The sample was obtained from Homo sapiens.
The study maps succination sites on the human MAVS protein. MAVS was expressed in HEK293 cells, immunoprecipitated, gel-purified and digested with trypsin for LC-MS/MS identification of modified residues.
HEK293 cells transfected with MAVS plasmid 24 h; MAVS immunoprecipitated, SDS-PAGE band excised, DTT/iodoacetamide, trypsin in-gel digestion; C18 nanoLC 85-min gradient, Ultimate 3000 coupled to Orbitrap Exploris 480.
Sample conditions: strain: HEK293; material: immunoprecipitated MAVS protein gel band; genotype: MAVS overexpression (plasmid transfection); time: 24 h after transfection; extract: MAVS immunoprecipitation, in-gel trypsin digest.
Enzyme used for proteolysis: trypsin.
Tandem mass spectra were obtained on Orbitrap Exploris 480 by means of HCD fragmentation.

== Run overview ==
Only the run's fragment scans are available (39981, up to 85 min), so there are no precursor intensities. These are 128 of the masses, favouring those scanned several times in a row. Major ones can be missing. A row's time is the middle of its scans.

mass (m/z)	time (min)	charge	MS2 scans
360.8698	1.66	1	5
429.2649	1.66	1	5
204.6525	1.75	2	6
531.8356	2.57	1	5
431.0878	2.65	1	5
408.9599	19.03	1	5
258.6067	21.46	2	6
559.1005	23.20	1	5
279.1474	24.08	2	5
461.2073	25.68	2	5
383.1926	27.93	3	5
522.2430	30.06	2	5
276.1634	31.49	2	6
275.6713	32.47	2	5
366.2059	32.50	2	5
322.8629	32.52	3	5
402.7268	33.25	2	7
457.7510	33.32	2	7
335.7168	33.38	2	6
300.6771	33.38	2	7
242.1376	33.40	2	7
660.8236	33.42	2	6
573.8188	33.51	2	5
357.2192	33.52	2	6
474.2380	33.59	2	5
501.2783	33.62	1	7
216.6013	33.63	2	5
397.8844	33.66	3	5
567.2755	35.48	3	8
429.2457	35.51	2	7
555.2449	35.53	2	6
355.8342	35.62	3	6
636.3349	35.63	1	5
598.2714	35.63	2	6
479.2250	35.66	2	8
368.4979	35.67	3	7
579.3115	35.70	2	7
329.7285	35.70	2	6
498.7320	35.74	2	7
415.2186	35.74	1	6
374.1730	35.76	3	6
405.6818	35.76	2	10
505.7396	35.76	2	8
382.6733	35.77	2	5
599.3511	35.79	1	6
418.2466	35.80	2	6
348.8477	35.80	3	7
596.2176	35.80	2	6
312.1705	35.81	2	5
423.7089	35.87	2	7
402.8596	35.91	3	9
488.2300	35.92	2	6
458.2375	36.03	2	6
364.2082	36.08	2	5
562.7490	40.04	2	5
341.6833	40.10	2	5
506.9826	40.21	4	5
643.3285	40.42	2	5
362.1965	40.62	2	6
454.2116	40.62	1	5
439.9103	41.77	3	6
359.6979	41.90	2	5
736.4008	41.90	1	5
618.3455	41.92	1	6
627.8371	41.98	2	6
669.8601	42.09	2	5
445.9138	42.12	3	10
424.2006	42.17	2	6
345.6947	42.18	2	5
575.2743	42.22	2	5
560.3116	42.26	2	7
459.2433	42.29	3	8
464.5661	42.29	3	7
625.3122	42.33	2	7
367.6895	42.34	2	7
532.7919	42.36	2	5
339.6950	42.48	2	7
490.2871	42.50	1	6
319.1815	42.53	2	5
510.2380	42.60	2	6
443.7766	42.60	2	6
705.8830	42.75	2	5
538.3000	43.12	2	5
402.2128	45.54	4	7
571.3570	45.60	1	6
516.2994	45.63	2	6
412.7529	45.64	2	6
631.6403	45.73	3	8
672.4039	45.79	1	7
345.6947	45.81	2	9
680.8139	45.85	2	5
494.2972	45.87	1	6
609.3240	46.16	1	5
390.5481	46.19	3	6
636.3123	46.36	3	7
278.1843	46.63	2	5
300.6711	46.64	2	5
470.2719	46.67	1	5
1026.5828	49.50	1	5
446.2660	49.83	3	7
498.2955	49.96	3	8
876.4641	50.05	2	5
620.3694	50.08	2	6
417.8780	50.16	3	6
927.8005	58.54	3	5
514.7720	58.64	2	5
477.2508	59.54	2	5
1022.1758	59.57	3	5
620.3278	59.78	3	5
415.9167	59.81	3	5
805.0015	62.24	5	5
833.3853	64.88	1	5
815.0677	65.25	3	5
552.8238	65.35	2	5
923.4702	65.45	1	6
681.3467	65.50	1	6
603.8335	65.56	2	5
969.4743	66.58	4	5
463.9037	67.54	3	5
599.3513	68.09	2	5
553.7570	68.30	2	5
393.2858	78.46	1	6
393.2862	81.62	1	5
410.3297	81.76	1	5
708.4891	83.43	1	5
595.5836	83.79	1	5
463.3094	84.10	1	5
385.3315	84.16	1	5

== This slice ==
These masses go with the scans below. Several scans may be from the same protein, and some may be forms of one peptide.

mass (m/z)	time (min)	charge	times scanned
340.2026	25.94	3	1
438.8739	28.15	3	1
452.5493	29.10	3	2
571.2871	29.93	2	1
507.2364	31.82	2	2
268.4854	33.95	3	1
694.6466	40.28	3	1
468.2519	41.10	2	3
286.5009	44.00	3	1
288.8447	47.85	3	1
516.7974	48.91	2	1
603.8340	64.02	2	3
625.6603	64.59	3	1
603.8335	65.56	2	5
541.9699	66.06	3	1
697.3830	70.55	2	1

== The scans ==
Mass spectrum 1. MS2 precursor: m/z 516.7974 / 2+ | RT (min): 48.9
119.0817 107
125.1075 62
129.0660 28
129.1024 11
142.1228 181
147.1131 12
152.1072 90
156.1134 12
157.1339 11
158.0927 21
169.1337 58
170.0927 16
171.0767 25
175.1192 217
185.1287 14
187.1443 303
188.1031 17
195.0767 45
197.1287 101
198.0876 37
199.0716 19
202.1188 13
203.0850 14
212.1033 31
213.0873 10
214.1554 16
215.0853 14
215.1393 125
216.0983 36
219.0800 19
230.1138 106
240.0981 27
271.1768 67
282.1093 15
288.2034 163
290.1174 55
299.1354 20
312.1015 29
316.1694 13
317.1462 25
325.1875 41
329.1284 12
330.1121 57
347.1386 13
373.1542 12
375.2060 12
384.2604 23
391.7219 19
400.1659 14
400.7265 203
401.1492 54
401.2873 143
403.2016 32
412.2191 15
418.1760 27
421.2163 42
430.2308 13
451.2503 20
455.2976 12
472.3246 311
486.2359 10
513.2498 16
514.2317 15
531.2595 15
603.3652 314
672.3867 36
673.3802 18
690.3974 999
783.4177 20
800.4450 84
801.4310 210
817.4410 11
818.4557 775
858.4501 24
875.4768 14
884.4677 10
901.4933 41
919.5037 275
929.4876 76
Fragment ions:
690.40,y6
818.46,y7
603.37,y5
472.32,y4
187.14,a2
919.50,y8
175.12,y1
801.43,y7-NH3
400.73,y7-H2O++
288.20,y2
401.29,y3
215.14,b2
230.11,internal TQ
197.13,b2-H2O
800.45,y7-H2O
271.18,y2-NH3
290.12,internal SMA
325.19,b3-H2O
901.49,y8-H2O
198.09,internal QS-H2O
216.10,internal QS
672.39,y6-H2O
403.20,internal SMAI
212.10,internal TQ-H2O
418.18,internal QSMA
317.15,internal TQS
384.26,y3-NH3
158.09,y1-NH3
299.14,internal TQS-H2O
451.25,y8-H2O++
219.08,internal SM
188.10,internal QS-CO
412.22,b4-H2O
203.09,internal MA
185.13,internal AI
316.17,internal MAI
202.12,internal TQ-CO
347.14,internal QSM
430.23,b4
455.30,y4-NH3
329.13,internal QSM-H2O
157.13,internal AI-CO
Rank 1: LTQSMAIIR
How sure: secure, 99%

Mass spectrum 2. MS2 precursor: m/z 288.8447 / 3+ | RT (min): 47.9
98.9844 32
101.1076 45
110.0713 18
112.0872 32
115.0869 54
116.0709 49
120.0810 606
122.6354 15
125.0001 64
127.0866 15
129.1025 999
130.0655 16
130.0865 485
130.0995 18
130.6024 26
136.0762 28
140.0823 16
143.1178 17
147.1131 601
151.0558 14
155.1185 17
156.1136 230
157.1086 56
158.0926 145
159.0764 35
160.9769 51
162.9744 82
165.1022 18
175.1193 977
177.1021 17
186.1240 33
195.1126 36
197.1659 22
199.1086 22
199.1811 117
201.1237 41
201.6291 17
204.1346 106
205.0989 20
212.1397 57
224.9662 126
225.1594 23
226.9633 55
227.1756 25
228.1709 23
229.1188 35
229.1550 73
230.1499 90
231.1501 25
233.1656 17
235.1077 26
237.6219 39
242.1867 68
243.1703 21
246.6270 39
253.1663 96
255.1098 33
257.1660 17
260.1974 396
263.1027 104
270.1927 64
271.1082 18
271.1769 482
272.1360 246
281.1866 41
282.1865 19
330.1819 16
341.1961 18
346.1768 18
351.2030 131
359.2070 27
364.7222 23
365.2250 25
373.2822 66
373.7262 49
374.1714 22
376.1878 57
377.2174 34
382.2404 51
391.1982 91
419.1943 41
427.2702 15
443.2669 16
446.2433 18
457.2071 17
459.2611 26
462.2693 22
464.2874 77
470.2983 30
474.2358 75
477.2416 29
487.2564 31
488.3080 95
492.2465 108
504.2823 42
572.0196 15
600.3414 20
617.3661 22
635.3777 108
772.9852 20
Fragment ions:
129.10,y1-H2O
120.08,Imm-F
147.11,y1
130.09,y1-NH3
260.20,y2
492.25,b4
635.38,y5
488.31,y4
391.20,internal KFD
230.15,b2
474.24,b4-H2O
242.19,y2-H2O
373.28,y3
212.14,b2-H2O
376.19,internal FDL
382.24,y6++
373.73,y6-NH3++
101.11,Imm-K
504.28,internal KFDL
246.63,b4++
237.62,b4-H2O++
377.22,b3
470.30,y4-H2O
359.21,b3-H2O
130.60,y2++
617.37,y5-H2O
243.17,y2-NH3
Rank 1: TKFDLLK
How sure: secure, 99%

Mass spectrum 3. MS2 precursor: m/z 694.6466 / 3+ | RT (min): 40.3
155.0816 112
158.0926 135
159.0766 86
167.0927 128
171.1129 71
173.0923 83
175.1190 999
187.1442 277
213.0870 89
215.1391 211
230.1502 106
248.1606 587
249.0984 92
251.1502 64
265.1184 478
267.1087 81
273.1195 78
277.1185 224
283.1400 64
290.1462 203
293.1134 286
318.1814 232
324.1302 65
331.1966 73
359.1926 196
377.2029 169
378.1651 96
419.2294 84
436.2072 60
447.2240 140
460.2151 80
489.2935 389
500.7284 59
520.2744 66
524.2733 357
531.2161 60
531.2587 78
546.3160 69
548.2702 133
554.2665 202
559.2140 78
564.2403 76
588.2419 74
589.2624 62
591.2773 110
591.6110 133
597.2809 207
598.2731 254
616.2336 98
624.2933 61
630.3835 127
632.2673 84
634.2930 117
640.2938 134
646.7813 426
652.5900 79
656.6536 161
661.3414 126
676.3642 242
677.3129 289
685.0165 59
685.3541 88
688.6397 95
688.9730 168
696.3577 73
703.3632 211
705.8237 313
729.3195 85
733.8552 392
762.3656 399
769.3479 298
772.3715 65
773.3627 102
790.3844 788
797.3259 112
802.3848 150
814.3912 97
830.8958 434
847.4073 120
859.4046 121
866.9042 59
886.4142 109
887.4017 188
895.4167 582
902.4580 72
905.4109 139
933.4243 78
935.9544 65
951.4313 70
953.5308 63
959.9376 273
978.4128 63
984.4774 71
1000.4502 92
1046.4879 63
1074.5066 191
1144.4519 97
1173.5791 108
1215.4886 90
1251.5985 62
Fragment ions:
175.12,y1
790.38,y6
895.42,y13++
265.12,a2
830.90,y12++
646.78,b9++
762.37,y11++
489.29,y3
705.82,y10++
293.11,b2
959.94,y14++
597.28,y13+++
554.27,y12+++
887.40,y7-H2O
688.97,prec-NH3+++
905.41,y7
158.09,y1-NH3
640.29,y14+++
661.34,y5
797.33,b12++
886.41,y13-H2O++
773.36,y6-NH3
688.64,prec-H2O+++
249.10,internal EH-H2O
267.11,internal EH
559.21,b4
531.26,y8++
951.43,y14-NH3++
772.37,y6-H2O
251.15,internal HL
589.26,b8++
624.29,y9++
531.22,a4
Rank 1: YEEHLYE(+57.02)RDEGDKWR
How sure: outside chance, 30%
Lower-ranked matches: YEEH(+57.02)LYERDEGDKWR (outside chance, 25%); YEE(+57.02)HLYERDEGDKWR (outside chance, 20%)

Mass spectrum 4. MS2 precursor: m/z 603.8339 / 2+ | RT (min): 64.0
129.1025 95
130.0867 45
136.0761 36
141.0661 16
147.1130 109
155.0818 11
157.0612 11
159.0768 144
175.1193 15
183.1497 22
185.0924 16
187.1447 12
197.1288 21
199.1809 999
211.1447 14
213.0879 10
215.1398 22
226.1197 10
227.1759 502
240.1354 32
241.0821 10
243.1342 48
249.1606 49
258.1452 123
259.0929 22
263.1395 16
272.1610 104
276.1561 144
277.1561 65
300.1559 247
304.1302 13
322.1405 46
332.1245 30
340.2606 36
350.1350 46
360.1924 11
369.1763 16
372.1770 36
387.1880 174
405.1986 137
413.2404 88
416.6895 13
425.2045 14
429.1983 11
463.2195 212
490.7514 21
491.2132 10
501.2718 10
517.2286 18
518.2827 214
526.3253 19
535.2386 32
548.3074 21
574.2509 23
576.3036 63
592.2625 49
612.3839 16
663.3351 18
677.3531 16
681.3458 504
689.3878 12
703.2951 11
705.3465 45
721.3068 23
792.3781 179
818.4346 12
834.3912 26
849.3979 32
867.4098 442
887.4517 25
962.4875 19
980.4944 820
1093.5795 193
Fragment ions:
199.18,a2
980.49,y7
681.35,y5
227.18,b2
867.41,y6
300.16,internal LE(+57.02)
518.28,y4
463.22,internal LE(+57.02)Y
1093.58,y8
387.19,y3-H2O
276.16,y2
405.20,y3
258.15,y2-H2O
147.11,y1
272.16,internal LE(+57.02)-CO
129.10,y1-H2O
413.24,internal LLE(+57.02)
277.16,internal YL
576.30,internal LLE(+57.02)Y
592.26,internal E(+57.02)YLE
249.16,internal YL-CO
243.13,internal LE
322.14,internal E(+57.02)Y-CO
350.14,internal E(+57.02)Y
130.09,y1-NH3
372.18,internal LEE
136.08,Imm-Y
340.26,b3
849.40,y6-H2O
535.24,internal YLEE
332.12,internal E(+57.02)Y-H2O
259.09,internal EE
215.14,internal LE-CO
490.75,y7++
962.49,y7-H2O
526.33,b4
663.34,y5-H2O
425.20,y6-H2O++
689.39,b5
241.08,internal EE-H2O
Rank 1: LLLE(+57.02)YLEEK
How sure: probable, 90%

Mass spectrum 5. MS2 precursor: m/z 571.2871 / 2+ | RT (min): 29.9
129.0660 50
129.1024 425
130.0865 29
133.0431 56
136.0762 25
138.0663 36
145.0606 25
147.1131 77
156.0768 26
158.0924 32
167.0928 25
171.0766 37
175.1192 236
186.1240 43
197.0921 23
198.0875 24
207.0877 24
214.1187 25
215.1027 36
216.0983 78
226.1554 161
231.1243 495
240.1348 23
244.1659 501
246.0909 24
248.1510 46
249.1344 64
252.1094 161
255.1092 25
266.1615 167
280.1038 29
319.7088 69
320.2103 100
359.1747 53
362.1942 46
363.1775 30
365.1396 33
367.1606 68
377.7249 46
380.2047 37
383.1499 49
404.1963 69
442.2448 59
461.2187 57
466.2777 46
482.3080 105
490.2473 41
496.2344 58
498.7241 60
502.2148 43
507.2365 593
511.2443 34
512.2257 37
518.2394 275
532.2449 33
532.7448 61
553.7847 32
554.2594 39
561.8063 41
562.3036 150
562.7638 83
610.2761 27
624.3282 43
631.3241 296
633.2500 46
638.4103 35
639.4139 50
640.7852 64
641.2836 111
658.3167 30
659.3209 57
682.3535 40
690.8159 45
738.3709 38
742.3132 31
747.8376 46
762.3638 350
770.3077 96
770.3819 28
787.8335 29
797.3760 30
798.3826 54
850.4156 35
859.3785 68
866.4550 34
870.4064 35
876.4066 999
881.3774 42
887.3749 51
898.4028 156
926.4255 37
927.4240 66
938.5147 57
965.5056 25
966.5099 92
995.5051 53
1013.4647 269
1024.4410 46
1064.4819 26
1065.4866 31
Fragment ions:
876.41,y8
507.24,y9++
244.17,y2
129.10,y1-H2O
762.36,y7
631.32,y6
518.24,y5
1013.46,y9
266.16,b2
252.11,internal HN
226.16,y2-H2O
898.40,b8
147.11,y1
404.20,y3
859.38,y8-NH3
249.13,b2-NH3
498.72,y9-NH3++
496.23,internal HNML
461.22,y4
133.04,Imm-C(cam)
359.17,internal NML
383.15,internal HNM
362.19,b3-H2O
248.15,b2-H2O
624.33,b5
881.38,b8-NH3
738.37,b7
380.20,b3
870.41,a8
511.24,b4
363.18,b3-NH3
130.09,y1-NH3
246.09,internal NM
Rank 1: KHNMLGGC(+57.02)PK
How sure: secure, 99%

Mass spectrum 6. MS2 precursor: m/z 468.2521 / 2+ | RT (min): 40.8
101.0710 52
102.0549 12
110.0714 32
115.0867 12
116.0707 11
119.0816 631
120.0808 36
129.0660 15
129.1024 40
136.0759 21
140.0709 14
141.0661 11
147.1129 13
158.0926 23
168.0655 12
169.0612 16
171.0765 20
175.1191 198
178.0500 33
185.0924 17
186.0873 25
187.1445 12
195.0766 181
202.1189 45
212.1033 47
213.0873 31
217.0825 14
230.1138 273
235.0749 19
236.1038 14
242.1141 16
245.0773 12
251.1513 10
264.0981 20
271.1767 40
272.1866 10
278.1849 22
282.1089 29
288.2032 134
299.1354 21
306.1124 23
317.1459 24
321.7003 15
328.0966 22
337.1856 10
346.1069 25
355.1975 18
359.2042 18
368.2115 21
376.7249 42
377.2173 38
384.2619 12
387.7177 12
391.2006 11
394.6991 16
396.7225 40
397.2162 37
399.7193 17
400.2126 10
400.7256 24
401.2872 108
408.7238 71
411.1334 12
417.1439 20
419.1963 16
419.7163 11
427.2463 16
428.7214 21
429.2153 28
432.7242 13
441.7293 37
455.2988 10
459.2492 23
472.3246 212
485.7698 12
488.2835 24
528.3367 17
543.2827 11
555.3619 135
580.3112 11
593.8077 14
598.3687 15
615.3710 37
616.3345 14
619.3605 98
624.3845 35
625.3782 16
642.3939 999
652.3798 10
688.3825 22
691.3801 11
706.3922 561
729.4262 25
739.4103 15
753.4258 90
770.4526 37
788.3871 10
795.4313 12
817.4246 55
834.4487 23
Relative to scan 1, this peptide measures about 97.09 Da lighter. Shared peaks include scan 1's y1, y2, y3 and y4.
Fragment ions:
642.39,y6-CH4SO
706.39,y6
230.11,b2
472.32,y4
175.12,y1
555.36,y5-CH4SO
288.20,y2
401.29,y3
619.36,y5
408.72,y7-H2O++
817.42,y7-NH3
101.07,Imm-Q
212.10,b2-H2O
202.12,a2
271.18,y2-NH3
770.45,y7-CH4SO
213.09,b2-NH3
317.15,b3
306.11,internal SM(+15.99)A
459.25,prec-H2O++
158.09,y1-NH3
834.45,y7
688.38,y6-H2O
299.14,b3-H2O
419.20,internal SM(+15.99)AI
384.26,y3-NH3
455.30,y4-NH3
Rank 1: TQSM(+15.99)AIIR
How sure: secure, 99%

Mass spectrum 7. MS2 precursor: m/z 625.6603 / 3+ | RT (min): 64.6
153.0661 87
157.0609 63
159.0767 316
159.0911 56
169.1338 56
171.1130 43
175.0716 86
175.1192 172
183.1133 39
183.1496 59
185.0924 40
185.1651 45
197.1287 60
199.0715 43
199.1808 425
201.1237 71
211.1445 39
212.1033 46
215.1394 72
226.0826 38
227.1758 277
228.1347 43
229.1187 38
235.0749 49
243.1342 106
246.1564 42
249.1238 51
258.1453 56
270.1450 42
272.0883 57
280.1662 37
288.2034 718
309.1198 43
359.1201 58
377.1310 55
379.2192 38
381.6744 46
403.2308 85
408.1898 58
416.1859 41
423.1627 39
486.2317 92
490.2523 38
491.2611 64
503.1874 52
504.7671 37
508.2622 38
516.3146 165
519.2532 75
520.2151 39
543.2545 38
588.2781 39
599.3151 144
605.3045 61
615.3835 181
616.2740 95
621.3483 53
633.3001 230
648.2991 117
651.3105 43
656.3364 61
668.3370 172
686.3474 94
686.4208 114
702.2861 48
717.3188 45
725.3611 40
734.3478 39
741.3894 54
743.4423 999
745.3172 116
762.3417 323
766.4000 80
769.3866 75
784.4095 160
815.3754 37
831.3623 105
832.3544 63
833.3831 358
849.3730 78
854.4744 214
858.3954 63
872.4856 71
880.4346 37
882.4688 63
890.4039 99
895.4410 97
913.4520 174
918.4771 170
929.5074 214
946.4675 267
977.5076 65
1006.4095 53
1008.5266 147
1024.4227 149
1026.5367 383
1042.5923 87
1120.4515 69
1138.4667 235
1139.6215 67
Fragment ions:
743.44,y7
288.20,y2
833.38,b7
946.47,b8
929.51,y8
615.38,y5
668.34,b6-H2O
175.12,y1
918.48,a8
516.31,y4
599.32,b5
686.42,y6
686.35,b6
486.23,b4
1042.59,y9
403.23,y3
769.39,b7-CH4SO
882.47,b8-CH4SO
408.19,b7-H2O++
228.13,internal GAV
815.38,b7-H2O
Rank 1: ERAEISM(+15.99)LE(+57.02)GAVLDIR
How sure: favoured, 75%

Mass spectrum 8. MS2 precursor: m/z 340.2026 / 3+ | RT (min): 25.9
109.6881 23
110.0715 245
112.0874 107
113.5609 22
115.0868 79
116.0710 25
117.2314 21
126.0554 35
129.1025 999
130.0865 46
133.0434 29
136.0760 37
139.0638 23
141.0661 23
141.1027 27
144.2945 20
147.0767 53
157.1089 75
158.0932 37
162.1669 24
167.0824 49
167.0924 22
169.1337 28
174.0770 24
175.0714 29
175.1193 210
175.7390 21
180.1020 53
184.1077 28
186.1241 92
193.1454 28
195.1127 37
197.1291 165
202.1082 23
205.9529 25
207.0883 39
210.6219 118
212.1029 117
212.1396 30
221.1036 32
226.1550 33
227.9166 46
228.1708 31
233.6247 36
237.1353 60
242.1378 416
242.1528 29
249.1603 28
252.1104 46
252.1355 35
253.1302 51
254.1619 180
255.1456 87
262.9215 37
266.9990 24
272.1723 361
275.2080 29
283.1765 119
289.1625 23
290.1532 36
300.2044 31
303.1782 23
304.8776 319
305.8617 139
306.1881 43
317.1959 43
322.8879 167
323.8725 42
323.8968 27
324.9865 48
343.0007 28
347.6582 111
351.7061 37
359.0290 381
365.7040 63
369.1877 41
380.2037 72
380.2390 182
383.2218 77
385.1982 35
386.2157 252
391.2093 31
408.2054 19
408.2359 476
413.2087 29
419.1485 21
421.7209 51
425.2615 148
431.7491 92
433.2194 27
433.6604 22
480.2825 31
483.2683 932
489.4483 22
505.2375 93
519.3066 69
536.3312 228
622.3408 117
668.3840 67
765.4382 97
Fragment ions:
483.27,y4
408.24,b4
242.14,y4++
272.17,y2
386.22,y3
536.33,b5
175.12,y1
380.24,a4
254.16,b2
283.18,internal PGK
212.10,internal PN
112.09,Imm-R-NH3
765.44,y7
431.75,y8++
186.12,internal GK
255.15,y2-NH3
383.22,y7++
157.11,y1-H2O
519.31,b5-NH3
668.38,y6
365.70,b7-NH3++
237.14,b2-NH3
306.19,y5++
317.20,b6++
369.19,y3-NH3
195.11,internal PP
158.09,y1-NH3
233.62,y4-NH3++
252.14,internal PPG
226.16,internal KP
391.21,b4-NH3
184.11,internal PN-CO
Rank 1: RPPGKPNPR
How sure: secure, 99%

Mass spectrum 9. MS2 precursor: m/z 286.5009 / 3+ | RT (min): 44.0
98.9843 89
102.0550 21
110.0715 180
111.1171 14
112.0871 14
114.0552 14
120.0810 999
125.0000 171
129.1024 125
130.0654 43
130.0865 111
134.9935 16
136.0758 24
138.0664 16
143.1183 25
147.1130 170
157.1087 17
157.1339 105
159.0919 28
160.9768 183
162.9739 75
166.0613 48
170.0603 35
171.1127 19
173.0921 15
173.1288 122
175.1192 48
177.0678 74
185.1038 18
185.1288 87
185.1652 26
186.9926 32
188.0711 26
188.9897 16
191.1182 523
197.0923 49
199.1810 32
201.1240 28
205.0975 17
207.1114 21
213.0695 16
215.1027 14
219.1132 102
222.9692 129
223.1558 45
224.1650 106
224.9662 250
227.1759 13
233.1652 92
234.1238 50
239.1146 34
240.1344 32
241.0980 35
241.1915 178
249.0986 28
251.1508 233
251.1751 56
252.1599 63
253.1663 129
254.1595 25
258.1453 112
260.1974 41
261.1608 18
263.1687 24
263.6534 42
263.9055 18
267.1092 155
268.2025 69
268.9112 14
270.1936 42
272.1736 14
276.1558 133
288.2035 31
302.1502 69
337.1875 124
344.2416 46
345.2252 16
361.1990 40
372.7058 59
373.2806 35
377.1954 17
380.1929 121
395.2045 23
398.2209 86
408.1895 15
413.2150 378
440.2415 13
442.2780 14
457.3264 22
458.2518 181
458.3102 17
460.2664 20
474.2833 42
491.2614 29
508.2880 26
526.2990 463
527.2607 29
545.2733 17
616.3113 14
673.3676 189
Fragment ions:
120.08,Imm-F
526.30,y4
413.22,y3
673.37,y5
110.07,Imm-H
147.11,y1
276.16,y2
129.10,y1-H2O
337.19,y5++
380.19,internal LHE
258.15,y2-H2O
130.09,y1-NH3
157.13,a2
185.13,b2
398.22,internal FLH
372.71,y6++
263.65,y4++
527.26,internal FLHE
508.29,y4-H2O
395.20,y3-H2O
207.11,y3++
102.06,Imm-E
Rank 1: LAFLHEK
How sure: secure, 99%

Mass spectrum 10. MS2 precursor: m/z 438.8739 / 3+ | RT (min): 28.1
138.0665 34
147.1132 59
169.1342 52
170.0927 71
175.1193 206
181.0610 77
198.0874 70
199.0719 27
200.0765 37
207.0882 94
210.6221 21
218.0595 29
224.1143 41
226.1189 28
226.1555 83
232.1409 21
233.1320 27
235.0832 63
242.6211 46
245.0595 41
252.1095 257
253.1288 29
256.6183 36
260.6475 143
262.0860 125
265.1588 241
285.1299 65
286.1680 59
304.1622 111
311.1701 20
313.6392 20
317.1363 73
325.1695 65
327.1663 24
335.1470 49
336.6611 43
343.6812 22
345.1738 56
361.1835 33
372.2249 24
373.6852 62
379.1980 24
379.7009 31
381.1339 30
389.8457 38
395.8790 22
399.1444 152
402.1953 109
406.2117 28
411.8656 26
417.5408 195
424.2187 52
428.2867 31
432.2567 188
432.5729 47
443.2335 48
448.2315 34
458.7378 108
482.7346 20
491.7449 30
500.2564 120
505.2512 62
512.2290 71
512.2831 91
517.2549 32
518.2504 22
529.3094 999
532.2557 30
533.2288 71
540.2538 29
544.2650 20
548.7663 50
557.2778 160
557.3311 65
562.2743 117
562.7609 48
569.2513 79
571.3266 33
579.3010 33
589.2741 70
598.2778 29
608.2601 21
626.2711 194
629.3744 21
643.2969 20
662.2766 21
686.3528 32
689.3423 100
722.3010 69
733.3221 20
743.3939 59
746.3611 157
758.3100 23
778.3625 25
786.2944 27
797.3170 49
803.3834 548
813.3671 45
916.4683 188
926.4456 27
Fragment ions:
529.31,y4
803.38,y7
252.11,b2
265.16,y4++
175.12,y1
417.54,prec-CH4SO+++
626.27,b6
916.47,y8
432.26,y3
557.28,y10-CH4SO++
746.36,y6
399.14,b3
262.09,internal NM(+15.99)
500.26,y9-CH4SO++
562.27,b6-CH4SO
304.16,y2
402.20,y7++
458.74,y8++
689.34,y5
512.28,y4-NH3
226.16,internal PK
569.25,b5
512.23,b4
589.27,y10++
722.30,b7-CH4SO
285.13,b5++
235.08,b2-NH3
373.69,y6++
505.25,b5-CH4SO
345.17,y5++
335.15,b3-CH4SO
336.66,y5-NH3++
224.11,a2
200.08,b3++
256.62,b4++
448.23,b4-CH4SO
381.13,b3-H2O
532.26,y9++
598.28,a6
218.06,internal GC(+57.02)
608.26,b6-H2O
313.64,b6++
Rank 1: HNM(+15.99)LGGC(+57.02)PKER
How sure: secure, 99%

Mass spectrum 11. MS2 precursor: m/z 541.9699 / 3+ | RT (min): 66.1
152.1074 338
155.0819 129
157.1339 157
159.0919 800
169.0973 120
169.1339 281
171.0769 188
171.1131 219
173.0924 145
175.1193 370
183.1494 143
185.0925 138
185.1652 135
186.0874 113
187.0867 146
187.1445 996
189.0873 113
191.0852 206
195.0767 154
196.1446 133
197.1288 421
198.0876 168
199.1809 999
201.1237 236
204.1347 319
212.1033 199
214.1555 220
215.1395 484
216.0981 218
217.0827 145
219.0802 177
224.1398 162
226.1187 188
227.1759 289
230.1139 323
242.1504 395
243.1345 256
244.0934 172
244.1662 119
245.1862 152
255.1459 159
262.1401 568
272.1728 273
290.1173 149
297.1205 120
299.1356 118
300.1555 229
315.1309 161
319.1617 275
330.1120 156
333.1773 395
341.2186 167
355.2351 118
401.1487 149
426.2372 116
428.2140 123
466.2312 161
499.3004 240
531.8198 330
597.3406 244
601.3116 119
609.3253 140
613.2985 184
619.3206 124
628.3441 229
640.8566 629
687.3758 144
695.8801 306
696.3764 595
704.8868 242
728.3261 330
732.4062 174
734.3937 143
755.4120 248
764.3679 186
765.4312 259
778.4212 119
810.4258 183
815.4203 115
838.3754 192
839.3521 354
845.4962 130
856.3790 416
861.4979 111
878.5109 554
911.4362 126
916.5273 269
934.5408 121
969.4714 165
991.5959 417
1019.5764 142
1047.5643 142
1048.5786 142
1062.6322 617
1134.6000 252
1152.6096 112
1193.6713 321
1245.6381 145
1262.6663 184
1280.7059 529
Fragment ions:
187.14,a2
640.86,y11++
1062.63,y9
696.38,y12-NH3++
262.14,y2
878.51,y7
1280.71,y11
215.14,b2
197.13,b2-H2O
991.60,y8
333.18,y3
531.82,y9++
1193.67,y10
695.88,y12-H2O++
765.43,y6
755.41,y13++
597.34,y10++
704.89,y12++
300.16,internal IAD
290.12,internal SMA
609.33,y5
Rank 1: LTQSMAIIRYIADK at M+1
How sure: secure, 99%

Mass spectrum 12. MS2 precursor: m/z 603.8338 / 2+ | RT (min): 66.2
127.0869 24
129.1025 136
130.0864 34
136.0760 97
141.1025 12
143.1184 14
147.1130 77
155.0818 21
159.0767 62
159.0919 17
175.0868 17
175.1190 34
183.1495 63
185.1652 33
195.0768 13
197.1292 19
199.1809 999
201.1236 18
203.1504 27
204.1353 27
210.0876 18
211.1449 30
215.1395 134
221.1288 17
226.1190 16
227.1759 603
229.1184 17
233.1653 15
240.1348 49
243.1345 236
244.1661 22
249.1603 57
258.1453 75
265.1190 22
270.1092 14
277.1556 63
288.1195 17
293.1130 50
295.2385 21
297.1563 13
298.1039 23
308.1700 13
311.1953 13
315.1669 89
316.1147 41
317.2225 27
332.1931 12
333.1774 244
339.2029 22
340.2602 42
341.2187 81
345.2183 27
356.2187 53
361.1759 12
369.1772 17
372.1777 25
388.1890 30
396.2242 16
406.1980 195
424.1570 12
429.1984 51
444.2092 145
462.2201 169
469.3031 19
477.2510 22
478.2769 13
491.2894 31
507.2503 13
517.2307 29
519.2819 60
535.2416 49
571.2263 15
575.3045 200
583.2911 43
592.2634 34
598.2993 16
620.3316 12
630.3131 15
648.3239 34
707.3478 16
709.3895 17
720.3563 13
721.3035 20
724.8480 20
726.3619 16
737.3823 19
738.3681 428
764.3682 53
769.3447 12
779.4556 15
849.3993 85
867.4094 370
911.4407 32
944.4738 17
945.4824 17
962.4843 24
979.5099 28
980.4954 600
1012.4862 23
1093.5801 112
Same precursor as scan 4, but 2 min later. A modification may sit on another residue here, which would move the fragments between the two sites. Recurring here: that scan's b2, b3, y1, y6, y7 and y8.
Fragment ions:
199.18,a2
227.18,b2
980.50,y7
738.37,y5
867.41,y6
333.18,y2
243.13,internal LE
575.30,y4
406.20,internal LEY
462.22,y3
444.21,y3-H2O
129.10,y1-H2O
215.14,internal LE-CO
1093.58,y8
136.08,Imm-Y
315.17,y2-H2O
849.40,y6-H2O
147.11,y1
277.16,internal YL
519.28,internal LLEY
249.16,internal YL-CO
356.22,internal LLE
429.20,internal LEE(+57.02)
293.11,internal EY
535.24,internal EYLE
340.26,b3
316.11,internal EE(+57.02)
592.26,internal YLEE(+57.02)
130.09,y1-NH3
388.19,internal LEY-H2O
962.48,y7-H2O
298.10,internal EE(+57.02)-H2O
265.12,internal EY-CO
469.30,b4
288.12,internal EE(+57.02)-CO
720.36,y5-H2O
361.18,y5-NH3++
Rank 1: LLLEYLEE(+57.02)K
How sure: favoured, 75%

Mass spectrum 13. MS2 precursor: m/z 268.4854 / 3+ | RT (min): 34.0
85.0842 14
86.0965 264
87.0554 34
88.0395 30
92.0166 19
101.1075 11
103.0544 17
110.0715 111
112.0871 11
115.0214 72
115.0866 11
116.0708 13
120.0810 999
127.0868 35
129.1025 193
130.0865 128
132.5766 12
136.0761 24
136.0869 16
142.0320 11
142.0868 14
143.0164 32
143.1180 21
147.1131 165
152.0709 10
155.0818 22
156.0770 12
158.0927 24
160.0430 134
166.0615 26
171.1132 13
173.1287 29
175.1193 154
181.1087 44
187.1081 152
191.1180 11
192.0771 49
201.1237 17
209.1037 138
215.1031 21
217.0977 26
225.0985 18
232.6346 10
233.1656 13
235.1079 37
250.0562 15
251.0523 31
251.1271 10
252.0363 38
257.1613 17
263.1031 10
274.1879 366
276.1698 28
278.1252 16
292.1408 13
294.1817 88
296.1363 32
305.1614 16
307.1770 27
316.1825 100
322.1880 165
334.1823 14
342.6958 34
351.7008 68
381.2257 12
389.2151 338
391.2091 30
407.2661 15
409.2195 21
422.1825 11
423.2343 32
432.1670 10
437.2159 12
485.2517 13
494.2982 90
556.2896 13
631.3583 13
Fragment ions:
120.08,Imm-F
86.10,Imm-L/I
129.10,y1-H2O
147.11,y1
209.10,internal AH
130.09,y1-NH3
110.07,Imm-H
316.18,y5++
494.30,y4
294.18,y2
351.70,y6++
181.11,internal AH-CO
342.70,y6-H2O++
296.14,internal AHS
173.13,internal SL-CO
276.17,y2-H2O
307.18,y5-H2O++
155.08,b2-H2O
409.22,internal AHSL
225.10,internal HS
201.12,internal SL
278.13,internal AHS-H2O
407.27,y3
485.25,internal HSLF
292.14,b3-H2O
631.36,y5
101.11,Imm-K
Rank 1: TAHSLFK
How sure: secure, 99%

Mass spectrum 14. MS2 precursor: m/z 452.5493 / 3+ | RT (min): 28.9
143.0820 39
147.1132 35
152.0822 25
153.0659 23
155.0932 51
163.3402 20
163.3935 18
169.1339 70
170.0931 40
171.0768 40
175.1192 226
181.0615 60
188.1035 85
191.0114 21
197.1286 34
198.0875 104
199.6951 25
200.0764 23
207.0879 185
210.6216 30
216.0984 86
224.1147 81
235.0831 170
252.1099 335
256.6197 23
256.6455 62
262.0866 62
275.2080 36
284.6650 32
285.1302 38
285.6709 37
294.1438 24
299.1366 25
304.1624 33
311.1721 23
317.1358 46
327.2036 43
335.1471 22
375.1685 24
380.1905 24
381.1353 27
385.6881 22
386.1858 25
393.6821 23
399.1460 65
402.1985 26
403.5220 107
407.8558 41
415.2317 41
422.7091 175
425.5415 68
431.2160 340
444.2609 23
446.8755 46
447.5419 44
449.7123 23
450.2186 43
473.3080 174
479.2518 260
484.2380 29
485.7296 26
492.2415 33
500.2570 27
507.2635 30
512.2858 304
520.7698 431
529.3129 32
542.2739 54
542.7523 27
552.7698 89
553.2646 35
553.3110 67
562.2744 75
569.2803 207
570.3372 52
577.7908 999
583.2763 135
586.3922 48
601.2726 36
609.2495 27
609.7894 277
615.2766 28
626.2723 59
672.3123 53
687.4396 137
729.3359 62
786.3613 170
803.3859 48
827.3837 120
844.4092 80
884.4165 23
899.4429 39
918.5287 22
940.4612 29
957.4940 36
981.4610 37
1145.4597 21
Compared with scan 10, this peptide measures about 41.03 Da heavier. Recurring here: that scan's b2, y1, y2, y4, y7 and y7++. Shifted by that mass, divided by the ion's charge: that scan's y9++ to 552.77, y10++ to 609.79.
Fragment ions:
252.11,b2
512.29,y4-NH3
609.79,y10++
175.12,y1
235.08,b2-NH3
786.36,y7-NH3
552.77,y9++
224.11,a2
256.65,y4-NH3++
729.34,y6-NH3
672.31,y5-NH3
803.39,y7
446.88,prec-NH3+++
415.23,y3-NH3
899.44,y8-NH3
601.27,y10-NH3++
304.16,y2
529.31,y4
402.20,y7++
386.19,internal C(+57.02)PK
393.68,y7-NH3++
Rank 1: HNM(+57.02)LGGC(+57.02)PKER
How sure: favoured, 75%

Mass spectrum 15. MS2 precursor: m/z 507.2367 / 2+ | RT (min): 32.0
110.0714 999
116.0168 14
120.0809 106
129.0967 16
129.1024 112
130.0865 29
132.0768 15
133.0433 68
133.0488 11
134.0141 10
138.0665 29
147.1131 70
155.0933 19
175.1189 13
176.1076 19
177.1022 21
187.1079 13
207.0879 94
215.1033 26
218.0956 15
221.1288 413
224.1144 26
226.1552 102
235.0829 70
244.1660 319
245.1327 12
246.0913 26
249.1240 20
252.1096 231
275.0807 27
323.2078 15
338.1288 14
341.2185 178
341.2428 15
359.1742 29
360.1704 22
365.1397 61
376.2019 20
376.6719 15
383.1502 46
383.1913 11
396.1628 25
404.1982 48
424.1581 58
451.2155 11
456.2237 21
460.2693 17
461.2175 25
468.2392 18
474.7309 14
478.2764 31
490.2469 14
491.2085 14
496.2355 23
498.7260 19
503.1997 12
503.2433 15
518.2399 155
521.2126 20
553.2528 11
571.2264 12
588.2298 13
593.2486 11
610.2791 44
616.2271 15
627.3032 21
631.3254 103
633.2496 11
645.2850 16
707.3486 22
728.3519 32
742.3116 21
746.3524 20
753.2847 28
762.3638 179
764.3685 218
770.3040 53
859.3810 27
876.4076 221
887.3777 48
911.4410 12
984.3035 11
Compared with scan 5, this peptide measures about 128.10 Da lighter. Recurring here: scan 5's y1, y2, y3, y4, y5, y6, y7 and y8. Moved by the same mass: scan 5's b3 to 252.11 (b2 here), b4 to 383.15 (b3 here), b5 to 496.24 (b4 here), b7 to 610.28 (b6 here), b8 to 770.30 (b7 here).
Fragment ions:
110.07,Imm-H
244.17,y2
252.11,b2
876.41,y8
762.36,y7
518.24,y5
129.10,y1-H2O
631.33,y6
226.16,y2-H2O
235.08,b2-NH3
147.11,y1
133.04,Imm-C(cam)
365.14,b3-H2O
770.30,b7
404.20,y3
383.15,b3
610.28,b6
130.09,y1-NH3
359.17,internal NML
753.28,b7-NH3
275.08,internal GGC(+57.02)
859.38,y8-NH3
246.09,internal NM
224.11,a2
461.22,y4
496.24,b4
742.31,a7
498.73,prec-NH3++
468.24,a4
218.10,internal NM-CO
245.13,internal ML
553.25,b5
593.25,b6-NH3
Rank 1: HNMLGGC(+57.02)PK
How sure: secure, 99%

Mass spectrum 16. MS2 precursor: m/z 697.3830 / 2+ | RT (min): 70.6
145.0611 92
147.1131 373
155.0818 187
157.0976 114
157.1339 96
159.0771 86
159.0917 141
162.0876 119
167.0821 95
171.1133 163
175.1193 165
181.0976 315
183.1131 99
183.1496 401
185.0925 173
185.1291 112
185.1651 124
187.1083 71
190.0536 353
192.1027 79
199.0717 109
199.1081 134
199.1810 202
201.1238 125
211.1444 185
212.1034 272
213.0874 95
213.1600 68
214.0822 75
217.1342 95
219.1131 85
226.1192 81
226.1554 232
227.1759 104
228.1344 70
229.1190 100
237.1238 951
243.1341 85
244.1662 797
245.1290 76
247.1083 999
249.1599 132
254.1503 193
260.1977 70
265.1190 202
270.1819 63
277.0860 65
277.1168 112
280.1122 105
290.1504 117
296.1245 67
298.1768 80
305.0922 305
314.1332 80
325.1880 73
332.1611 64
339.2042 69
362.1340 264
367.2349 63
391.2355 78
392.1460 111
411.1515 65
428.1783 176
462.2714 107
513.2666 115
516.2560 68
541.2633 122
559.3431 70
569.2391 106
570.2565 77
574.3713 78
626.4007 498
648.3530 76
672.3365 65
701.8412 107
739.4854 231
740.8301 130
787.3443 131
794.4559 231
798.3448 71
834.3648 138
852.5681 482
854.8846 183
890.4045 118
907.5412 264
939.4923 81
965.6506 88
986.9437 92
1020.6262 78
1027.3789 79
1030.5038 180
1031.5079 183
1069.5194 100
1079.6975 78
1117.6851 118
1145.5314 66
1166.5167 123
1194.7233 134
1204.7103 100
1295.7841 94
Fragment ions:
147.11,y1
190.05,b1
907.54,y7
794.46,y6
159.09,Imm-W
1117.69,y9
1204.71,y10
213.09,b2-CH4SO
574.37,y4
1020.63,y8
559.34,y9++
260.20,y2
277.09,b2
Rank 1: (+42.01)-M(+15.99)SPILGYWKIK
How sure: probable, 90%

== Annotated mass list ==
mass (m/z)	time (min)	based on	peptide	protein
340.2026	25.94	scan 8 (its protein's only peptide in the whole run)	RPPGKPNPR	TOP3B (rests on one peptide)
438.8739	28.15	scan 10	HNM(+15.99)LGGC(+57.02)PKER	Glutathione S-transferase class-mu 26 kDa isozyme (P08515)
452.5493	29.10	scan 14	HNM(+57.02)LGGC(+57.02)PKER (uncertain)	Glutathione S-transferase class-mu 26 kDa isozyme (P08515), if the peptide is right
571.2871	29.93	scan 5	KHNMLGGC(+57.02)PK	Glutathione S-transferase class-mu 26 kDa isozyme (P08515)
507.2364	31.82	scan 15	HNMLGGC(+57.02)PK	Glutathione S-transferase class-mu 26 kDa isozyme (P08515)
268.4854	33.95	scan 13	TAHSLFK	CSE1L
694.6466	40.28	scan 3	YEEHLYE(+57.02)RDEGDKWR (only a guess)	Glutathione S-transferase class-mu 26 kDa isozyme (P08515), if the peptide is right
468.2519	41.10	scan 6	TQSM(+15.99)AIIR	Glutathione S-transferase class-mu 26 kDa isozyme (P08515)
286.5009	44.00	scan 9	LAFLHEK	FASTKD5
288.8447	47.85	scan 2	TKFDLLK	FASTKD5
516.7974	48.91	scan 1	LTQSMAIIR	Glutathione S-transferase class-mu 26 kDa isozyme (P08515)
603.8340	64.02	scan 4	LLLE(+57.02)YLEEK	Glutathione S-transferase class-mu 26 kDa isozyme (P08515)
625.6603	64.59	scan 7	ERAEISM(+15.99)LE(+57.02)GAVLDIR (uncertain)	Glutathione S-transferase class-mu 26 kDa isozyme (P08515), if the peptide is right
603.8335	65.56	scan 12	LLLEYLEE(+57.02)K (uncertain)	Glutathione S-transferase class-mu 26 kDa isozyme (P08515), if the peptide is right
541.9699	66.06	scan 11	LTQSMAIIRYIADK at M+1	Glutathione S-transferase class-mu 26 kDa isozyme (P08515)
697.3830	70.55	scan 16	(+42.01)-M(+15.99)SPILGYWKIK	Glutathione S-transferase class-mu 26 kDa isozyme (P08515)

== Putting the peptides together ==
- Scans 1, 4, 5, 6, 10, 11, 15 and 16: 8 peptides of Glutathione S-transferase class-mu 26 kDa isozyme (P08515, Schistosoma japonicum). These scans cover residues 1-11, 19-27 and 65-89 of its 218 residues. Scans 3, 7, 12 and 14 may belong here too.
- Scans 2 and 9: 2 peptides of FAST kinase domain-containing protein 5, mitochondrial (FASTKD5, Q7L8L6). These scans cover residues 506-512 and 752-758 of its 764 residues.